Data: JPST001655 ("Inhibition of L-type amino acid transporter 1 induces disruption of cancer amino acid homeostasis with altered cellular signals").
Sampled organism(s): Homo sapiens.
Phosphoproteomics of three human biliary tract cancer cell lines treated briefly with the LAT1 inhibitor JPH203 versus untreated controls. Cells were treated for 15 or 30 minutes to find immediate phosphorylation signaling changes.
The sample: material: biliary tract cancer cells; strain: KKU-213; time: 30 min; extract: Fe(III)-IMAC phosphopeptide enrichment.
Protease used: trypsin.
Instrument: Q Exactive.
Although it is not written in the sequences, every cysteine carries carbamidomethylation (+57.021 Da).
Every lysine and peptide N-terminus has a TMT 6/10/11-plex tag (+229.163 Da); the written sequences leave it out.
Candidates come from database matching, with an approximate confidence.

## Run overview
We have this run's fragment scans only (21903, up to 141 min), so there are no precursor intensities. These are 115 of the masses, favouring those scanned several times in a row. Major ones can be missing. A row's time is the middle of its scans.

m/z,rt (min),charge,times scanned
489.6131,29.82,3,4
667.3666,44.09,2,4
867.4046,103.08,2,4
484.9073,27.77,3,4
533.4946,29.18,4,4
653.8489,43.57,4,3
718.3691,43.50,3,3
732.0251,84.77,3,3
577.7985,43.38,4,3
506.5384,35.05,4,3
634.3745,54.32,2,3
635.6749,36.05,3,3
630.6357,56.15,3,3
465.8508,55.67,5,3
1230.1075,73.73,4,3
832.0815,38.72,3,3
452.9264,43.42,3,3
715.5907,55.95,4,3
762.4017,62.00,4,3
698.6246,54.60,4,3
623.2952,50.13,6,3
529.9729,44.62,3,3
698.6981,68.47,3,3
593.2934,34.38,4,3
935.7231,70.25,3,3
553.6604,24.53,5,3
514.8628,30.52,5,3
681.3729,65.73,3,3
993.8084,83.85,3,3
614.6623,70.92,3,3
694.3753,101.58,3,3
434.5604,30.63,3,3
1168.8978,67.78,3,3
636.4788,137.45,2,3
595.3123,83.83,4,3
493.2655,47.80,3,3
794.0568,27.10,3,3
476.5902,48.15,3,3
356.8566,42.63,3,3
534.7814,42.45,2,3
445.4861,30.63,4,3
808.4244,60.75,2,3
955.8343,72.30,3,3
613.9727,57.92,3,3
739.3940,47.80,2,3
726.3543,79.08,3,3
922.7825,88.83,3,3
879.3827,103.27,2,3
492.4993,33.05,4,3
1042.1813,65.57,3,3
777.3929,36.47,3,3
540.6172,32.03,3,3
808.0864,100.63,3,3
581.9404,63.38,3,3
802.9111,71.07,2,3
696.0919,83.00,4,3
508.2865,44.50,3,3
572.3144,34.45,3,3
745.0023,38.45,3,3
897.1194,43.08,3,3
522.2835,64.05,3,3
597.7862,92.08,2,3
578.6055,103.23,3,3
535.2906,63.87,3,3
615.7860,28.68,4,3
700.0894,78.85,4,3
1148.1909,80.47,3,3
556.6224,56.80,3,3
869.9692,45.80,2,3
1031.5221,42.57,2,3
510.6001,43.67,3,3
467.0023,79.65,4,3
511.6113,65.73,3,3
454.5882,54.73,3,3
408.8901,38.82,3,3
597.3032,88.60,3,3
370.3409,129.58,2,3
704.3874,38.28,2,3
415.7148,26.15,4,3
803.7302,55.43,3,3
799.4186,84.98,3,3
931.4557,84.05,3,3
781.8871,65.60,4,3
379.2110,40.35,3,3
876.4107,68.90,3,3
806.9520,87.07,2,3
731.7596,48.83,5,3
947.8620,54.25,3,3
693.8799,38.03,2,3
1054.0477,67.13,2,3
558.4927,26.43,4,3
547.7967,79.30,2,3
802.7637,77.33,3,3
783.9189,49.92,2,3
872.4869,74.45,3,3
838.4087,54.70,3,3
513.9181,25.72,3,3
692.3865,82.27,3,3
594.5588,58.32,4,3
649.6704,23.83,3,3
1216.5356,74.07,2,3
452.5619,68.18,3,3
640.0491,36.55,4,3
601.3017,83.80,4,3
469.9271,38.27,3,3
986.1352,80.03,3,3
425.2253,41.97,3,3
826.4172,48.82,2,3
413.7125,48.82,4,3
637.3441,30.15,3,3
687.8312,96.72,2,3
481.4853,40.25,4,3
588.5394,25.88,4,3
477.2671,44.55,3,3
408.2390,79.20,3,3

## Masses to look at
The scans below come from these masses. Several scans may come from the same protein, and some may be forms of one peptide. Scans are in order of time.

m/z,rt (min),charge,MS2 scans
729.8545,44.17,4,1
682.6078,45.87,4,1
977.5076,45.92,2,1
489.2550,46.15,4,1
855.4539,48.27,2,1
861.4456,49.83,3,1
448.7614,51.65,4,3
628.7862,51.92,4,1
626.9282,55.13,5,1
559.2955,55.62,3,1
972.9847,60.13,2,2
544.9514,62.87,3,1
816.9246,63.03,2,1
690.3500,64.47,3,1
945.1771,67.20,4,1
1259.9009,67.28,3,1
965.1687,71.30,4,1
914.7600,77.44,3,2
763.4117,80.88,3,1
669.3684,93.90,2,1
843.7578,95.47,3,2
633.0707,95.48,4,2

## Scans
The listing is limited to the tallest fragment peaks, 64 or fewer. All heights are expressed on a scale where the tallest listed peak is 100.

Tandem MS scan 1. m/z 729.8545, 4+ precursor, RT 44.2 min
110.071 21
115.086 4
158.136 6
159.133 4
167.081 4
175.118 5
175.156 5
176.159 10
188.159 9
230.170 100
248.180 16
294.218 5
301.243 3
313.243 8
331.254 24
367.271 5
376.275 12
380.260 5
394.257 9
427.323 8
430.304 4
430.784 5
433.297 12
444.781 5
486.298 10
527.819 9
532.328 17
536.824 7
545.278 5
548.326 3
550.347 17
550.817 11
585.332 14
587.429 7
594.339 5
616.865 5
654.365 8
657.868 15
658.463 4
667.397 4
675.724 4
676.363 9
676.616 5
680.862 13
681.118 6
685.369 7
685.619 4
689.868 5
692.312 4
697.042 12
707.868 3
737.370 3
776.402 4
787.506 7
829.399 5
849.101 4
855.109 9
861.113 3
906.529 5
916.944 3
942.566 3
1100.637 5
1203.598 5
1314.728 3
Candidates, best first:
1) KATET[+79.9663]T[+79.9663]DEDEDGGSEKK, probability 50%
2) KATET[+79.9663]TDEDEDGGS[+79.9663]EKK, probability 30%
Localization is not certain.
Peaks accounted for, assuming the first: 230.170: cleaved tag; 294.218: b1++; 367.271: y2++; 376.275: y1; 380.260: b3++; 444.781: b4++; 486.298: b5-H3PO4++; 532.328: y6++; 587.429: b1; 654.365: y8++; 658.463: b2; 776.402: y10++

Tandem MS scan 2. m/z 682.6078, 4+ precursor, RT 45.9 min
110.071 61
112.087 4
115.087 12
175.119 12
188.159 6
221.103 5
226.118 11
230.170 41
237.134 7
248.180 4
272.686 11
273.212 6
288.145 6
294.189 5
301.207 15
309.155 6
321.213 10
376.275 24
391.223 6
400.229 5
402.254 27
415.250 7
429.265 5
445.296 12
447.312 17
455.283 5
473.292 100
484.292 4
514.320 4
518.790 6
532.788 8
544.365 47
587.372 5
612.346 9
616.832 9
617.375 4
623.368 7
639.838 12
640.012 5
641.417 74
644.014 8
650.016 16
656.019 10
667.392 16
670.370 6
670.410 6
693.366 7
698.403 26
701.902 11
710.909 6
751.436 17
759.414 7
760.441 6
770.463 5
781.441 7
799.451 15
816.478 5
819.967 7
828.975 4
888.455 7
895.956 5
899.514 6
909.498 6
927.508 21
Candidates, best first:
1) ATAPQTQHVS[+79.9663]PM[+15.9949]RQVEPPAK, probability 99%
Peaks accounted for: 110.071: H immonium; 112.087: R-NH3 immonium; 226.118: PQ internal; 230.170: cleaved tag; 237.134: HV internal; 272.686: y3++; 273.212: a1; 301.207: b1; 321.213: y4++; 376.275: y1; 402.254: b2; 445.296: a3; 447.312: y2; 455.283: b3-H2O; 473.292: b3; 532.788: b8++; 544.365: y3; 616.832: b10-H3PO4++; 641.417: y4; 670.410: a5; 698.403: b5; 770.463: y5; 781.441: b6-H2O; 799.451: b6; 899.514: a7; 909.498: b7-H2O; 927.508: b7

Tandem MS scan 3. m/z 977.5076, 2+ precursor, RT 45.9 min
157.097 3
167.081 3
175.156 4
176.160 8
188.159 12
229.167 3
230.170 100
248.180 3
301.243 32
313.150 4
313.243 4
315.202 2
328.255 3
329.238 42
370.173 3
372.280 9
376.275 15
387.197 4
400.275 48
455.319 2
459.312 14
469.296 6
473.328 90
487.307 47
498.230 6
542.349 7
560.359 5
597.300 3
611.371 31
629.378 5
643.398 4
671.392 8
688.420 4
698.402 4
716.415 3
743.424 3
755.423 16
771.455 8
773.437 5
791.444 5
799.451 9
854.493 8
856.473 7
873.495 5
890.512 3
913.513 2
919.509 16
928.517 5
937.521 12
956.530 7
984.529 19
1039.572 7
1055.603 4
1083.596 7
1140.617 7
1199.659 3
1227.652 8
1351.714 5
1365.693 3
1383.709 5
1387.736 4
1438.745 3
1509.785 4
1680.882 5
Candidates, best first:
1) VASPSQGQVGSS[+79.9663]SPK, probability 55%
2) VASPSQGQVGSSS[+79.9663]PK, probability 40%
Localization is not certain.
Peaks accounted for, assuming the first: 157.097: VG internal; 230.170: cleaved tag; 301.243: a1; 313.150: PSQ internal; 329.238: b1; 370.173: PSQG internal; 372.280: a2; 376.275: y1; 400.275: b2; 455.319: y2-H2O; 459.312: a3; 469.296: b3-H2O; 473.328: y2; 487.307: b3; 498.230: PSQGQ internal; 542.349: y3-H2O; 560.359: y3; 597.300: PSQGQV internal; 629.378: y4-H3PO4; 643.398: a5; 671.392: b5; 716.415: y5-H3PO4; 771.455: a6; 773.437: y6-H3PO4; 799.451: b6; 856.473: b7; 928.517: prec-H3PO4++; 956.530: a8; 984.529: b8; 1055.603: a9; 1083.596: b9; 1140.617: b10; 1199.659: a11; 1227.652: b11; 1383.709: b13-H3PO4

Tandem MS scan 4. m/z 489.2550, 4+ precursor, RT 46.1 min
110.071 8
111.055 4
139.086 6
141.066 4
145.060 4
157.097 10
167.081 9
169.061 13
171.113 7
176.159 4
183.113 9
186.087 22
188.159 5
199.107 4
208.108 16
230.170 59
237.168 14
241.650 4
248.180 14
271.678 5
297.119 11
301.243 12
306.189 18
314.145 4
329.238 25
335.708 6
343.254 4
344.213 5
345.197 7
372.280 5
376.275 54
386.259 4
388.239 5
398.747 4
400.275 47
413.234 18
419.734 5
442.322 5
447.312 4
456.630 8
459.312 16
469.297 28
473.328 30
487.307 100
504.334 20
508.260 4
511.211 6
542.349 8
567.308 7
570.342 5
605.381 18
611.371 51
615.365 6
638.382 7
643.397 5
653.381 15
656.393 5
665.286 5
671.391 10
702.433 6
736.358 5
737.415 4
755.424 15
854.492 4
Candidates, best first:
1) VASPSQGQVGSSS[+79.9663]PK, probability 90%
Peaks accounted for: 145.060: GS internal; 157.097: VG internal; 186.087: QG internal; 230.170: cleaved tag; 237.168: y2++; 271.678: y3-H3PO4++; 301.243: a1; 314.145: QGQ internal; 329.238: b1; 372.280: a2; 376.275: y1; 400.275: b2; 459.312: a3; 469.297: b3-H2O; 473.328: y2; 487.307: b3; 542.349: y3-H3PO4; 643.397: a5; 653.381: b5-H2O; 671.391: b5

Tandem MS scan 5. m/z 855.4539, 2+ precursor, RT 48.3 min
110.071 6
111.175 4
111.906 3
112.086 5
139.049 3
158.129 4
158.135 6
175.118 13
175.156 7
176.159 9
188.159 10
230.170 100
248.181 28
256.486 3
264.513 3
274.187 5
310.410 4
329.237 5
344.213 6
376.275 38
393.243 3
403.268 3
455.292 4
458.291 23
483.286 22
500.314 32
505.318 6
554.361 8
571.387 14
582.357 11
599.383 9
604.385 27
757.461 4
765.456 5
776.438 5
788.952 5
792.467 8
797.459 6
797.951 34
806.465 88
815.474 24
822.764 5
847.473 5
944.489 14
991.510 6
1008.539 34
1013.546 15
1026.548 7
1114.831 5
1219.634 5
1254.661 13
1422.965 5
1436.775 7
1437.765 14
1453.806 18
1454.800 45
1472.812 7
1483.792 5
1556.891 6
Candidates, best first:
1) NRVPS[+79.9663]AGDVEK, probability 99%
Peaks accounted for: 112.086: R-NH3 immonium; 230.170: cleaved tag; 344.213: b1; 376.275: y1; 483.286: b2-NH3; 500.314: b2; 505.318: y2; 571.387: a3; 582.357: b3-NH3; 599.383: b3; 604.385: y3; 765.456: b5-H3PO4; 776.438: y5; 806.465: prec-H3PO4++; 847.473: y6; 1008.539: b8-H3PO4; 1013.546: y8-H3PO4

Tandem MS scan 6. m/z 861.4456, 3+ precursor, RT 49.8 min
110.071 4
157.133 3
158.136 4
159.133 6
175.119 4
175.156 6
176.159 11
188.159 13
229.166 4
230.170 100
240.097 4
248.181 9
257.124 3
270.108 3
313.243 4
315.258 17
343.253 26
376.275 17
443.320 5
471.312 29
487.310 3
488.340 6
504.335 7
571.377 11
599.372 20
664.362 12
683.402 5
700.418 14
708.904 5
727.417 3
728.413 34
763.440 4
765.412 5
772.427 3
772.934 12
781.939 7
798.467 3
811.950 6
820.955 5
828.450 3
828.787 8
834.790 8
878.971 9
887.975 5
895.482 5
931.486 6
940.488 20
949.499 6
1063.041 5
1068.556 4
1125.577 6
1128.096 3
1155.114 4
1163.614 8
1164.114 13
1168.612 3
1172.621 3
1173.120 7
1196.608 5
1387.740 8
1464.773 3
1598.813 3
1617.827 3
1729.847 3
Candidates, best first:
1) LQQEPDGAGAKS[+79.9663]PTCQK, probability 98%
Peaks accounted for: 230.170: cleaved tag; 257.124: QQ internal; 270.108: PDG internal; 315.258: a1; 343.253: b1; 376.275: y1; 443.320: a2; 471.312: b2; 487.310: y2-NH3; 504.335: y2; 571.377: a3; 599.372: b3; 664.362: y3; 700.418: a4; 708.904: y9-H3PO4++; 728.413: b4; 765.412: y4; 772.934: y11-H3PO4++; 811.950: b12-H3PO4++; 828.787: prec-H3PO4+++; 878.971: y13-H3PO4++; 931.486: y6-H3PO4; 940.488: b6; 1068.556: b8; 1125.577: b9; 1168.612: a10; 1196.608: b10

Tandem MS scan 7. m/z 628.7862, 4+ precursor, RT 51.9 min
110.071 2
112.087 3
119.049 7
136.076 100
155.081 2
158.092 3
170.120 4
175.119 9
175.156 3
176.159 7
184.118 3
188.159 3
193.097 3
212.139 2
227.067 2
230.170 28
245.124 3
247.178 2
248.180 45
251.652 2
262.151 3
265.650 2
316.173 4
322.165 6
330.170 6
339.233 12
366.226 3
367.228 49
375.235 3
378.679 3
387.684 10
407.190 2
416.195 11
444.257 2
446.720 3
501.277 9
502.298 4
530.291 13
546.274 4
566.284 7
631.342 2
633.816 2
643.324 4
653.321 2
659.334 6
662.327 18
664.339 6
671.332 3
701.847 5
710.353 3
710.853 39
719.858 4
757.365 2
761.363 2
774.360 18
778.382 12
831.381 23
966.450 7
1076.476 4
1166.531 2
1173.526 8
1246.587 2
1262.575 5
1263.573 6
Candidates, best first: unassigned

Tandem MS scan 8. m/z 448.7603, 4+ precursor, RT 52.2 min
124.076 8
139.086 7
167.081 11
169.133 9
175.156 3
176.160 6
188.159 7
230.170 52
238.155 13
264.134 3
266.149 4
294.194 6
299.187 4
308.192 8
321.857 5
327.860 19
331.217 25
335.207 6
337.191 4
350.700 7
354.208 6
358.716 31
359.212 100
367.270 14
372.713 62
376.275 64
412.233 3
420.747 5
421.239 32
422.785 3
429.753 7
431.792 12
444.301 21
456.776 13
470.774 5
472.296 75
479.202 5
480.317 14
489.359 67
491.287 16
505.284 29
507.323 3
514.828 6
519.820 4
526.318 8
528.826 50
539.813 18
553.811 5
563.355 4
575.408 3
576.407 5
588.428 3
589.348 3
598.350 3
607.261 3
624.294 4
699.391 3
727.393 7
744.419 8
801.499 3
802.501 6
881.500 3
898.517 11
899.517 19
Candidates, best first:
1) RQTEPVS[+79.9663]PVLK, probability 98%
Peaks accounted for: 230.170: cleaved tag; 299.187: b3-H2O++; 308.192: b3++; 372.713: b4++; 376.275: y1; 412.233: b5-H2O++; 421.239: b5++; 470.774: b6++; 489.359: y2; 505.284: b7-H3PO4++; 553.811: b8-H3PO4++; 588.428: y3; 598.350: b3-NH3; 727.393: b4-NH3; 744.419: b4

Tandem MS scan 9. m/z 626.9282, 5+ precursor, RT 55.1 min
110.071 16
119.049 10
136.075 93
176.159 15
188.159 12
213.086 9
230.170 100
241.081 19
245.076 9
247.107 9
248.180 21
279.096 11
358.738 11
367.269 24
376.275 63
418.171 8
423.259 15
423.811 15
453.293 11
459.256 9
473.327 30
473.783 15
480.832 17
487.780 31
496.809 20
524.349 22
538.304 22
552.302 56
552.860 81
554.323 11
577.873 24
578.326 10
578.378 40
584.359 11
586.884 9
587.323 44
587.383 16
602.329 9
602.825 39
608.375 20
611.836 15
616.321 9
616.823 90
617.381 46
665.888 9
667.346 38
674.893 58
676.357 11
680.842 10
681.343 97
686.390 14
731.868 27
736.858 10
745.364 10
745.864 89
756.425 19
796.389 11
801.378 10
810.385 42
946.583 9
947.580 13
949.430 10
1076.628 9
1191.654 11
Candidates, best first:
1) KEEEEEEEEYDEGSNLKK, probability 99%
Peaks accounted for: 136.075: Y immonium; 230.170: cleaved tag; 245.076: DE internal; 279.096: YD internal; 358.738: b2++; 367.269: y2++; 376.275: y1; 423.259: b3++; 423.811: y3++; 480.832: y4++; 487.780: b4++; 524.349: y5++; 552.302: b5++; 552.860: y6++; 608.375: y7-H2O++; 616.823: b6++; 617.381: y7++; 665.888: y8-H2O++; 674.893: y8++; 681.343: b7++; 736.858: b8-H2O++; 745.864: b8++; 756.425: y9++; 801.378: b9-H2O++; 810.385: b9++; 949.430: b11++

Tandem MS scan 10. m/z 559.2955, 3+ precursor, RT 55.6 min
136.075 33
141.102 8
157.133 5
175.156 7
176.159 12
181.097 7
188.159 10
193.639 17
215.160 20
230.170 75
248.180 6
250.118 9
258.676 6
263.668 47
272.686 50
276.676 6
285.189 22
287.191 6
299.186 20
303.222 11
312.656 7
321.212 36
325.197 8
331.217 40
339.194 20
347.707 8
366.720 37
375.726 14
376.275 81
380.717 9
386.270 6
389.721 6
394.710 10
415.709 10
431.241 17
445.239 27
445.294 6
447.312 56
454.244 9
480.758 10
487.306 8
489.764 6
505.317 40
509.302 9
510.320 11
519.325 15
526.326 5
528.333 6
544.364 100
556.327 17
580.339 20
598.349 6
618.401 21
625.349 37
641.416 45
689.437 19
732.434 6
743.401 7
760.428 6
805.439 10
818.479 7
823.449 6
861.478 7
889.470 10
Candidates, best first:
1) RAS[+79.9663]AYEALEK, probability 90%
Peaks accounted for: 136.075: Y immonium; 193.639: b1++; 230.170: cleaved tag; 263.668: b3-H3PO4++; 299.186: b4-H3PO4++; 312.656: b3++; 376.275: y1; 380.717: b5-H3PO4++; 386.270: b1; 445.239: b6-H3PO4++; 480.758: b7-H3PO4++; 487.306: y2-H2O; 505.317: y2; 526.326: b3-H3PO4; 618.401: y3; 689.437: y4; 760.428: b5-H3PO4; 818.479: y5; 889.470: b6-H3PO4

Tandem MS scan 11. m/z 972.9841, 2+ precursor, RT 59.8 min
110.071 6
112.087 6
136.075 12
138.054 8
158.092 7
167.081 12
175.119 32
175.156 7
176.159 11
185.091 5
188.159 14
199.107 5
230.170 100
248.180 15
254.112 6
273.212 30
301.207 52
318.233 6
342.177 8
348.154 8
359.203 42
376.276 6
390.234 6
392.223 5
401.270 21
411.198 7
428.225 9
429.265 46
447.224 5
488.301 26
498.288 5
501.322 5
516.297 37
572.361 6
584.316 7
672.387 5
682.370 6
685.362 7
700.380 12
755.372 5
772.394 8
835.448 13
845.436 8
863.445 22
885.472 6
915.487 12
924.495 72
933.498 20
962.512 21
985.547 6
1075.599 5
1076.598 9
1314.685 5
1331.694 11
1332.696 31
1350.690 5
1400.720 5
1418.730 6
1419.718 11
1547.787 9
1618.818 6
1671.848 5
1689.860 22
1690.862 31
Candidates, best first:
1) AQSPSYVISTGVS[+79.9663]PSR, probability 99%
Peaks accounted for: 112.087: R-NH3 immonium; 136.075: Y immonium; 158.092: y1-NH3; 167.081: SP-H2O internal; 175.119: y1; 185.091: SP internal; 230.170: cleaved tag; 273.212: a1; 301.207: b1; 342.177: y3-NH3; 348.154: PSY internal; 359.203: y3; 401.270: a2; 428.225: y4-H3PO4; 429.265: b2; 447.224: PSYV internal; 488.301: a3; 498.288: b3-H2O; 516.297: b3; 584.316: y6-H3PO4; 672.387: a5; 682.370: b5-H2O; 685.362: y7-H3PO4; 700.380: b5; 772.394: y8-H3PO4; 835.448: a6; 845.436: b6-H2O; 863.445: b6; 885.472: y9-H3PO4; 962.512: b7; 1075.599: b8; 1331.694: y13-H3PO4; 1418.730: y14-H3PO4

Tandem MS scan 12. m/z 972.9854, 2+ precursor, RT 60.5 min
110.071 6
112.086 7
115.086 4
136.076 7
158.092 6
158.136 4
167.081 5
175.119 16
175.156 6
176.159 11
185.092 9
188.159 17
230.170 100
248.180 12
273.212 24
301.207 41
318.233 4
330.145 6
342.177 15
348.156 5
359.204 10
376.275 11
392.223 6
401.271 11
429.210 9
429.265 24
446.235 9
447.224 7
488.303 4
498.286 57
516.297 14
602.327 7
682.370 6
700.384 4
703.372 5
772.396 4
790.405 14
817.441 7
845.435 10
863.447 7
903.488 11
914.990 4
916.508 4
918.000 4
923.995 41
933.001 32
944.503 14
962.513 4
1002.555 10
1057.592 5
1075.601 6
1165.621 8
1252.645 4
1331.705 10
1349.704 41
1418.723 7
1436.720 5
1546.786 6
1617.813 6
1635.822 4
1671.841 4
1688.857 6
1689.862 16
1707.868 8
Same precursor as scan 11. A modification may sit on another residue here, which would move the fragments between the two sites. The peaks in common include scan 11's b1, b2, y1 and y3.
Candidates, best first:
1) AQS[+79.9663]PSYVISTGVSPSR, probability 90%
2) AQSPS[+79.9663]YVISTGVSPSR, probability 10%
Localization is not certain.
Peaks accounted for, assuming the first: 112.086: R-NH3 immonium; 136.076: Y immonium; 158.092: y1-NH3; 167.081: PS-H2O internal; 175.119: y1; 185.092: PS internal; 230.170: cleaved tag; 273.212: a1; 301.207: b1; 330.145: PSY-H2O internal; 342.177: y3-NH3; 348.156: PSY internal; 359.204: y3; 401.271: a2; 429.210: y4-NH3; 429.265: b2; 446.235: y4; 447.224: PSYV internal; 498.286: b3-H3PO4; 602.327: y6; 682.370: b5-H3PO4; 703.372: y7; 772.396: y8-H2O; 790.405: y8; 845.435: b6-H3PO4; 903.488: y9; 923.995: prec-H3PO4++; 944.503: b7-H3PO4; 1002.555: y10; 1057.592: b8-H3PO4; 1165.621: y11; 1252.645: y12; 1331.705: y13-H2O; 1349.704: y13; 1418.723: y14-H3PO4; 1546.786: y15-H3PO4

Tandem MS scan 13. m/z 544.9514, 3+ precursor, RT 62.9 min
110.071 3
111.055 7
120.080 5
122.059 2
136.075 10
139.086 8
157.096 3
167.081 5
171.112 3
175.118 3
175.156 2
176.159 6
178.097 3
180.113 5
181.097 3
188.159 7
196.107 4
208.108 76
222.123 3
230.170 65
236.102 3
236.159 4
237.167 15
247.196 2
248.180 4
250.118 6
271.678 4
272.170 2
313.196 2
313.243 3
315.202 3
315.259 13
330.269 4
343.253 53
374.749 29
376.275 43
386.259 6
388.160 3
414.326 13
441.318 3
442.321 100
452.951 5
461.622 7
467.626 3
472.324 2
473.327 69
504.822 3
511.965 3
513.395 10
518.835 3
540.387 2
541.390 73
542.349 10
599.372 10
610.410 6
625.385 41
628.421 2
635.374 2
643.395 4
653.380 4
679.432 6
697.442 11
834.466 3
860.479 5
Candidates, best first:
1) LVVSS[+79.9663]PTS[+79.9663]PK, probability 95%
Peaks accounted for: 230.170: cleaved tag; 237.167: y2++; 271.678: y3-H3PO4++; 315.259: a1; 343.253: b1; 376.275: y1; 414.326: a2; 442.321: b2; 473.327: y2; 513.395: a3; 541.390: b3; 542.349: y3-H3PO4; 610.410: b4-H2O; 628.421: b4; 643.395: y4-H3PO4; 697.442: b5-H3PO4

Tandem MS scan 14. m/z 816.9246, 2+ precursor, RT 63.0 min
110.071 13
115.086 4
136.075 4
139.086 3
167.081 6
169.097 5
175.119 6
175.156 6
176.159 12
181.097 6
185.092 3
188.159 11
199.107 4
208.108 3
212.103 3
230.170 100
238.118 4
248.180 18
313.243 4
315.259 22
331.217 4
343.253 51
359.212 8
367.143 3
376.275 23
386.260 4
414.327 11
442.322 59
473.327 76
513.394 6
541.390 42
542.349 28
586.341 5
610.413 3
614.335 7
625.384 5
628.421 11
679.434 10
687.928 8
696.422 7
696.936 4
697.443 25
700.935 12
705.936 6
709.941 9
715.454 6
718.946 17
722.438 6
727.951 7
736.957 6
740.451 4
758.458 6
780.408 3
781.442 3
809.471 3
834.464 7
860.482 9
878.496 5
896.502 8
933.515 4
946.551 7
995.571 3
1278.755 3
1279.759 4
The same neutral mass as scan 13, at another charge and at about the same time. Shared peaks include scan 13's b1, b2, b3, b4, y1 and y2.
Candidates, best first:
1) LVVSS[+79.9663]PTS[+79.9663]PK, probability 90%
Peaks accounted for: 181.097: PT-H2O internal; 199.107: PT internal; 230.170: cleaved tag; 315.259: a1; 343.253: b1; 376.275: y1; 414.327: a2; 442.322: b2; 473.327: y2; 513.394: a3; 541.390: b3; 542.349: y3-H3PO4; 610.413: b4-H2O; 628.421: b4; 697.443: b5-H3PO4; 740.451: y5-H3PO4

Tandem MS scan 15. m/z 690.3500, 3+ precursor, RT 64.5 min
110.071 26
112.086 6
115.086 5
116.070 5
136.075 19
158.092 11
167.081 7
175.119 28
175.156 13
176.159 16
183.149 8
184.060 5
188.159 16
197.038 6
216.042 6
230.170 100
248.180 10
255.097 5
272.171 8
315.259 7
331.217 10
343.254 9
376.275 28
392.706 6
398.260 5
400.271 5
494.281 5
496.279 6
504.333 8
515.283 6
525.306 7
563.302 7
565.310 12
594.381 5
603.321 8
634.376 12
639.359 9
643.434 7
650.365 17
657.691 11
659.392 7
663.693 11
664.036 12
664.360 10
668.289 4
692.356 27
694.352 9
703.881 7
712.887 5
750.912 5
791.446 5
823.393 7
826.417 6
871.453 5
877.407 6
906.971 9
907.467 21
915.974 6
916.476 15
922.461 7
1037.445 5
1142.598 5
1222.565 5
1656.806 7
Candidates, best first:
1) TYS[+79.9663]EKVEEYNLR, probability 99%
Peaks accounted for: 112.086: R-NH3 immonium; 136.075: Y immonium; 158.092: y1-NH3; 175.119: y1; 230.170: cleaved tag; 331.217: b1; 494.281: b2; 525.306: b5-H3PO4++; 563.302: b3-H3PO4; 565.310: y4; 639.359: b7-H3PO4++; 657.691: prec-H3PO4+++; 694.352: y5; 703.881: b8-H3PO4++; 823.393: y6; 922.461: y7

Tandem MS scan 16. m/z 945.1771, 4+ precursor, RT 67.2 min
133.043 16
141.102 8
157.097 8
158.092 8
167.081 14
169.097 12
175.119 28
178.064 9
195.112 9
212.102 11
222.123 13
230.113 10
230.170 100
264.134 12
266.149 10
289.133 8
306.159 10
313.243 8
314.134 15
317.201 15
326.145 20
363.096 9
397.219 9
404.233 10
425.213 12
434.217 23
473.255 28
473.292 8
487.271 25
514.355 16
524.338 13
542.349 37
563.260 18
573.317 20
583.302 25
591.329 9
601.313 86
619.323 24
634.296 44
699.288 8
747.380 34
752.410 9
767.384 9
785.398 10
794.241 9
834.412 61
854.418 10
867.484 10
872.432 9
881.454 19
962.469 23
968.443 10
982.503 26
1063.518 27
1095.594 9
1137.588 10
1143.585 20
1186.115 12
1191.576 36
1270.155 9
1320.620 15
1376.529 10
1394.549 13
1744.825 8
Candidates, best first:
1) SSS[+79.9663]QPSSCCSDPSKPGGNVEGATQSLAEQMR, probability 55%
2) SSSQPS[+79.9663]SCCSDPSKPGGNVEGATQSLAEQMR, probability 25%
3) SSSQPSS[+79.9663]CCSDPSKPGGNVEGATQSLAEQMR, probability 10%
4) SSSQPSSCCS[+79.9663]DPSKPGGNVEGATQSLAEQMR, probability 5%
Localization is not certain.
Peaks accounted for, assuming the first: 133.043: C(cam) immonium; 158.092: y1-NH3; 175.119: y1; 212.102: PGG internal; 230.113: TQ internal; 230.170: cleaved tag; 289.133: y2-NH3; 306.159: y2; 317.201: b1; 326.145: PGGN internal; 363.096: CSD internal; 404.233: b2; 425.213: PGGNV internal; 434.217: y3; 473.255: b3-H3PO4; 524.338: PSK-H2O internal; 542.349: PSK internal; 563.260: y4; 601.313: b4-H3PO4; 634.296: y5; 699.288: b4; 747.380: y6; 785.398: b6-H3PO4; 834.412: y7; 872.432: b7-H3PO4; 962.469: y8; 968.443: b14-H3PO4++; 1063.518: y9; 1143.585: y20++; 1191.576: y11; 1320.620: y12; 1394.549: b11-H3PO4; 1744.825: y17

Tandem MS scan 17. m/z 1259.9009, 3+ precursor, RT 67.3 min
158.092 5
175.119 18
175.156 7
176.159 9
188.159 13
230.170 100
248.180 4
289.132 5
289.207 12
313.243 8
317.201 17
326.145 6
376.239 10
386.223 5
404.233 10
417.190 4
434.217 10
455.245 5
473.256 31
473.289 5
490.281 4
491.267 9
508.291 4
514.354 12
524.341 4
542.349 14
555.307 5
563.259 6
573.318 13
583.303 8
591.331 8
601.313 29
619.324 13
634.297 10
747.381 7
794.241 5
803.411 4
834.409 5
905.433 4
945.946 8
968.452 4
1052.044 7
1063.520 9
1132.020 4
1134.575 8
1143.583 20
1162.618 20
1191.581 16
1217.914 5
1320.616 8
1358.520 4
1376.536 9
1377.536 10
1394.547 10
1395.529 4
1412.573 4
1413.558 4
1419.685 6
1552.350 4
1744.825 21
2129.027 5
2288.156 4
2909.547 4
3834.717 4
Candidates, best first:
1) SSSQPSSCCSDPS[+79.9663]KPGGNVEGATQSLAEQMR, probability 55%
2) SSSQPSS[+79.9663]CCSDPSKPGGNVEGATQSLAEQMR, probability 25%
3) SSSQPSSCCS[+79.9663]DPSKPGGNVEGATQSLAEQMR, probability 15%
Localization is not certain.
Peaks accounted for, assuming the first: 158.092: y1-NH3; 175.119: y1; 230.170: cleaved tag; 289.132: y2-NH3; 289.207: a1; 317.201: b1; 326.145: PGGN internal; 376.239: a2; 386.223: b2-H2O; 404.233: b2; 417.190: y3-NH3; 434.217: y3; 473.256: b3-H2O; 491.267: b3; 563.259: y4; 591.331: a4; 601.313: b4-H2O; 619.324: b4; 634.297: y5; 747.381: y6; 803.411: b6; 834.409: y7; 968.452: b14-H3PO4++; 1063.520: y9; 1191.581: y11; 1320.616: y12; 1394.547: b11-H2O; 1395.529: b11-NH3; 1419.685: y13; 1744.825: y17

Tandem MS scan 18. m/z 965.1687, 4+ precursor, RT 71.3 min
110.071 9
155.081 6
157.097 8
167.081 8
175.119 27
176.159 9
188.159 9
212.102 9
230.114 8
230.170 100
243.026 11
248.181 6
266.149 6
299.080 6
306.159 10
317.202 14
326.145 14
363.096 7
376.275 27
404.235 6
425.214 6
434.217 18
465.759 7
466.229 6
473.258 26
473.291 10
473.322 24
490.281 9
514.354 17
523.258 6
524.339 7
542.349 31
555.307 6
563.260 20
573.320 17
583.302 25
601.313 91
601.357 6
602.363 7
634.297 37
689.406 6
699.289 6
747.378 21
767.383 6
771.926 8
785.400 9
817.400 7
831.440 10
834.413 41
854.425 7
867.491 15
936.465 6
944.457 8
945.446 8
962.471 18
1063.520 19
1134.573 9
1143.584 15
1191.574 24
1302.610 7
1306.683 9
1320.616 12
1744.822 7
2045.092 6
Candidates, best first:
1) SSS[+79.9663]QPSS[+79.9663]CCSDPSKPGGNVEGATQSLAEQMR, probability 50%
2) SSS[+79.9663]QPSSCCS[+79.9663]DPSKPGGNVEGATQSLAEQMR, probability 35%
3) SSS[+79.9663]QPS[+79.9663]SCCSDPSKPGGNVEGATQSLAEQMR, probability 5%
Localization is not certain.
Peaks accounted for, assuming the first: 155.081: PG internal; 175.119: y1; 212.102: PGG internal; 230.114: TQ internal; 230.170: cleaved tag; 306.159: y2; 317.202: b1; 326.145: PGGN internal; 363.096: CSD internal; 404.235: b2; 425.214: PGGNV internal; 434.217: y3; 473.258: b3-H3PO4; 523.258: y9-H2O++; 524.339: PSK-H2O internal; 542.349: PSK internal; 563.260: y4; 601.313: b4-H3PO4; 634.297: y5; 699.289: b4; 747.378: y6; 785.400: b6-H3PO4; 834.413: y7; 944.457: y8-H2O; 945.446: y8-NH3; 962.471: y8; 1063.520: y9; 1143.584: y20++; 1191.574: y11; 1302.610: y12-H2O; 1320.616: y12; 1744.822: y17

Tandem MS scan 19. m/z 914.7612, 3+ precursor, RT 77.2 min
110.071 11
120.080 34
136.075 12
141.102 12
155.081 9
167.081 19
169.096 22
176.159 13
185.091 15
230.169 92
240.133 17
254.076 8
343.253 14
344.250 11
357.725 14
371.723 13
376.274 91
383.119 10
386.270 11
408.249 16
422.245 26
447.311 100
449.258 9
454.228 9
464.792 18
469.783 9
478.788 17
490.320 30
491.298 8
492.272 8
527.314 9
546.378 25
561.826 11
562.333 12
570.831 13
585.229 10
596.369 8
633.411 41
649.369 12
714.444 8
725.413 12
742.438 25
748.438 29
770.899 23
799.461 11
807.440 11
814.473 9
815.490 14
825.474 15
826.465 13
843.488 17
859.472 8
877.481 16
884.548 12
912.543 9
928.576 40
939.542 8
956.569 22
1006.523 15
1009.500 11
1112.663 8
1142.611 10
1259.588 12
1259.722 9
Candidates, best first:
1) RNLETLPSFS[+79.9663]S[+79.9663]DEEDSVAK, probability 35%
2) RNLETLPS[+79.9663]FSS[+79.9663]DEEDSVAK, probability 30%
3) RNLETLPS[+79.9663]FS[+79.9663]SDEEDSVAK, probability 30%
Localization is not certain.
Peaks accounted for, assuming the first: 120.080: F immonium; 167.081: PS-H2O internal; 185.091: PS internal; 230.169: cleaved tag; 371.723: b4++; 376.274: y1; 386.270: b1; 422.245: b5++; 447.311: y2; 469.783: b6-H2O++; 478.788: b6++; 527.314: b7++; 546.378: y3; 561.826: b8-H2O++; 562.333: b8-H2O++ isotope; 570.831: b8++; 596.369: b3-NH3; 633.411: y4; 714.444: a4; 725.413: b4-NH3; 742.438: b4; 748.438: y5; 815.490: a5; 825.474: b5-H2O; 826.465: b5-NH3; 843.488: b5; 859.472: y6-H2O; 877.481: y6; 928.576: a6; 939.542: b6-NH3; 956.569: b6; 1006.523: y7

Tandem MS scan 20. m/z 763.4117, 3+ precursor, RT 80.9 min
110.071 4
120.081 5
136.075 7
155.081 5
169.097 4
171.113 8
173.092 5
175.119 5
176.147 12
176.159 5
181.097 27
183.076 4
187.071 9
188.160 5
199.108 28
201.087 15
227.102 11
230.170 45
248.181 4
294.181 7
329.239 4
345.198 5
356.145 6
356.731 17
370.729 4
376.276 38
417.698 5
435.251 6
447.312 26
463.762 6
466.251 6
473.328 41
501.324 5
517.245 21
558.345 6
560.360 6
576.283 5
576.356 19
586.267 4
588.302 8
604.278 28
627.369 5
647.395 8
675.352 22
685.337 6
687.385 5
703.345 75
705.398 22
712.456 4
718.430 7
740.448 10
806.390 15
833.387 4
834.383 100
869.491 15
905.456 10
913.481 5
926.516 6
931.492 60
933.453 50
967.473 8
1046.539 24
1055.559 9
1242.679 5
Candidates, best first:
1) DGDSVMVLPTIPEEEAK, probability 99%
Peaks accounted for: 171.113: PT-CO internal; 173.092: EA-CO internal; 181.097: PT-H2O internal; 183.076: EA-H2O internal; 199.108: PT internal; 201.087: EA internal; 227.102: PE internal; 230.170: cleaved tag; 345.198: b1; 356.145: PEE internal; 376.276: y1; 447.312: y2; 466.251: y6++; 517.245: b3; 558.345: y3-H2O; 576.283: a4; 576.356: y3; 586.267: b4-H2O; 604.278: b4; 675.352: a5; 685.337: b5-H2O; 687.385: y4-H2O; 703.345: b5; 705.398: y4; 806.390: a6; 834.383: b6; 905.456: a7; 913.481: y6-H2O; 931.492: y6; 933.453: b7; 1046.539: b8; 1242.679: y9

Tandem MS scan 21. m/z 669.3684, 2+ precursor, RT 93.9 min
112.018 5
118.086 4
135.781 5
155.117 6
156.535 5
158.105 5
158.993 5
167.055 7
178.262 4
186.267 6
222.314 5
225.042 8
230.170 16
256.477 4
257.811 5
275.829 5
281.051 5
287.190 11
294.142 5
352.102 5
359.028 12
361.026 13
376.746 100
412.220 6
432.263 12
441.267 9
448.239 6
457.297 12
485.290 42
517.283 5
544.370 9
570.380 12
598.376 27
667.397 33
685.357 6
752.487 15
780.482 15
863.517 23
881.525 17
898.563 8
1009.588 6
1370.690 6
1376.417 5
Candidates, best first:
1) GPTIS[+79.9663]LTQIV, probability 85%
2) GPTISLT[+79.9663]QIV, probability 15%
Localization is not certain.
Peaks accounted for, assuming the first: 118.086: y1; 230.170: cleaved tag; 287.190: b1; 457.297: a3; 485.290: b3; 570.380: a4; 598.376: b4; 667.397: b5-H3PO4; 780.482: b6-H3PO4; 881.525: b7-H3PO4; 1009.588: b8-H3PO4

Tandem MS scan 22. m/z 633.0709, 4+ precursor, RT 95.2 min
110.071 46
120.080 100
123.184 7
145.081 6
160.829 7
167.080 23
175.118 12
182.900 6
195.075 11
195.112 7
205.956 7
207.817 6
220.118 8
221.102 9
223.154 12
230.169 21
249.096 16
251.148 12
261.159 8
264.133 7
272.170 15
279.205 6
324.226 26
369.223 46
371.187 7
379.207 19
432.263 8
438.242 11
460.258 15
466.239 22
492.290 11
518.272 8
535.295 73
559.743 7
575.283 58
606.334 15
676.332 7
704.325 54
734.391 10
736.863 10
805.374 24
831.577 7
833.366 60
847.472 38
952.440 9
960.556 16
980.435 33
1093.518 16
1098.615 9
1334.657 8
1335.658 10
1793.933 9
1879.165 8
Candidates, best first:
1) TEDEEFLIQHLLQAPS[+79.9663]PPR, probability 99%
Peaks accounted for: 110.071: H immonium; 120.080: F immonium; 175.118: y1; 195.112: PP internal; 223.154: HL-CO internal; 230.169: cleaved tag; 251.148: HL internal; 261.159: FL internal; 272.170: y2; 369.223: y3; 379.207: IQH internal; 432.263: a2; 438.242: y4-H3PO4; 460.258: b2; 492.290: LIQH internal; 535.295: y5-H3PO4; 575.283: b3; 606.334: y6-H3PO4; 676.332: a4; 704.325: b4; 734.391: y7-H3PO4; 805.374: a5; 833.366: b5; 847.472: y8-H3PO4; 952.440: a6; 960.556: y9-H3PO4; 980.435: b6; 1093.518: b7; 1334.657: b9; 1335.658: b9 isotope

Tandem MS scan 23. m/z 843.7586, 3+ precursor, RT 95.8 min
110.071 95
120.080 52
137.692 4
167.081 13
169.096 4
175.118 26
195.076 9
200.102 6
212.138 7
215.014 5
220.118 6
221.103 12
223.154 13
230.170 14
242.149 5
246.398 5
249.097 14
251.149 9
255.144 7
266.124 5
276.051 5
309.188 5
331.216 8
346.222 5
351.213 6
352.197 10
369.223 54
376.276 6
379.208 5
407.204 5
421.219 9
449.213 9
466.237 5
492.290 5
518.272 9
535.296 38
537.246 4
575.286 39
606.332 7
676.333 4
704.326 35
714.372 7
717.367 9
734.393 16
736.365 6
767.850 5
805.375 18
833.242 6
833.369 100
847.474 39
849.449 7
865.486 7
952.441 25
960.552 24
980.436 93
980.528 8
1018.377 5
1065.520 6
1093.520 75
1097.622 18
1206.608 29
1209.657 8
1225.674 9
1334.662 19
The same neutral mass as scan 22, at another charge. Recurring here: that scan's b3, b4, b5, b6, b7, b9, y1 and y3.
Candidates, best first:
1) TEDEEFLIQHLLQAPS[+79.9663]PPR, probability 99%
Peaks accounted for: 110.071: H immonium; 120.080: F immonium; 169.096: AP internal; 175.118: y1; 200.102: QA internal; 223.154: HL-CO internal; 230.170: cleaved tag; 242.149: IQ internal; 251.149: HL internal; 255.144: y2-NH3; 266.124: QH internal; 331.216: b1; 351.213: y3-H2O; 352.197: y3-NH3; 369.223: y3; 379.208: IQH internal; 492.290: LIQH internal; 535.296: y5-H3PO4; 575.286: b3; 606.332: y6-H3PO4; 676.333: a4; 704.326: b4; 734.393: y7-H3PO4; 736.365: b10++; 805.375: a5; 833.369: b5; 847.474: y8-H3PO4; 849.449: b12++; 952.441: a6; 960.552: y9-H3PO4; 980.436: b6; 1065.520: a7; 1093.520: b7; 1097.622: y10-H3PO4; 1206.608: b8; 1225.674: y11-H3PO4; 1334.662: b9

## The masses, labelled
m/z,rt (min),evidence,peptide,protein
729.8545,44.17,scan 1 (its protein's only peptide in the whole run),KATET[+79.9663]T[+79.9663]DEDEDGGSEKK (site uncertain),KDM1B (rests on one peptide)
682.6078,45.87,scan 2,ATAPQTQHVS[+79.9663]PM[+15.9949]RQVEPPAK,EEF1D
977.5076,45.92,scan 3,VASPSQGQVGSS[+79.9663]SPK (site uncertain),PKP4
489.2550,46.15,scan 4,VASPSQGQVGSSS[+79.9663]PK,PKP4
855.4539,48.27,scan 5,NRVPS[+79.9663]AGDVEK,TOMM34
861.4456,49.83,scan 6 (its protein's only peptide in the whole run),LQQEPDGAGAKS[+79.9663]PTCQK,DGKZ (rests on one peptide)
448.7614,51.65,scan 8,RQTEPVS[+79.9663]PVLK,ZZZ3
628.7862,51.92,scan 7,no label,-
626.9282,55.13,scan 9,KEEEEEEEEYDEGSNLKK,MLEC
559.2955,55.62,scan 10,RAS[+79.9663]AYEALEK,TOMM34
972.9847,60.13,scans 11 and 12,AQSPSYVISTGVS[+79.9663]PSR,PKP4
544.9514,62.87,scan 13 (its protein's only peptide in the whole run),LVVSS[+79.9663]PTS[+79.9663]PK,PLEKHM1 (rests on one peptide)
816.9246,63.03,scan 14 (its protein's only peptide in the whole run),LVVSS[+79.9663]PTS[+79.9663]PK,PLEKHM1 (rests on one peptide)
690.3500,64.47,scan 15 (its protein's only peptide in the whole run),TYS[+79.9663]EKVEEYNLR,MARVELD2 (rests on one peptide)
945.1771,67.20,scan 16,SSS[+79.9663]QPSSCCSDPSKPGGNVEGATQSLAEQMR (site uncertain),SQSTM1
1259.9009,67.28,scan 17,SSSQPSSCCSDPS[+79.9663]KPGGNVEGATQSLAEQMR (site uncertain),SQSTM1
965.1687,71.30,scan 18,SSS[+79.9663]QPSS[+79.9663]CCSDPSKPGGNVEGATQSLAEQMR (site uncertain),SQSTM1
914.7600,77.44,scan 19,RNLETLPSFS[+79.9663]S[+79.9663]DEEDSVAK (site uncertain),PRR12
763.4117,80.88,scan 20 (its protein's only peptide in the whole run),DGDSVMVLPTIPEEEAK,PRDX6 (rests on one peptide)
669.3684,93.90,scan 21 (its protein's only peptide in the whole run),GPTIS[+79.9663]LTQIV (site uncertain),ATP6AP1 (rests on one peptide)
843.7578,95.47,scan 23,TEDEEFLIQHLLQAPS[+79.9663]PPR,PRR12
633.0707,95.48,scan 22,TEDEEFLIQHLLQAPS[+79.9663]PPR,PRR12

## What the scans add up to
- Scans 3, 4, 11 and 12: 2 peptides of Plakophilin-4 (PKP4, Q99569). These scans cover residues 219-234 and 325-339 of its 1192 residues.
- Scans 5 and 10: 2 peptides of Mitochondrial import receptor subunit TOM34 (TOMM34, Q15785). These scans cover residues 91-100 and 182-192 of its 309 residues.
- Scans 19, 22 and 23: 2 peptides of Proline-rich protein 12 (PRR12, Q9ULL5). These scans cover residues 636-654 and 1372-1390 of its 2036 residues.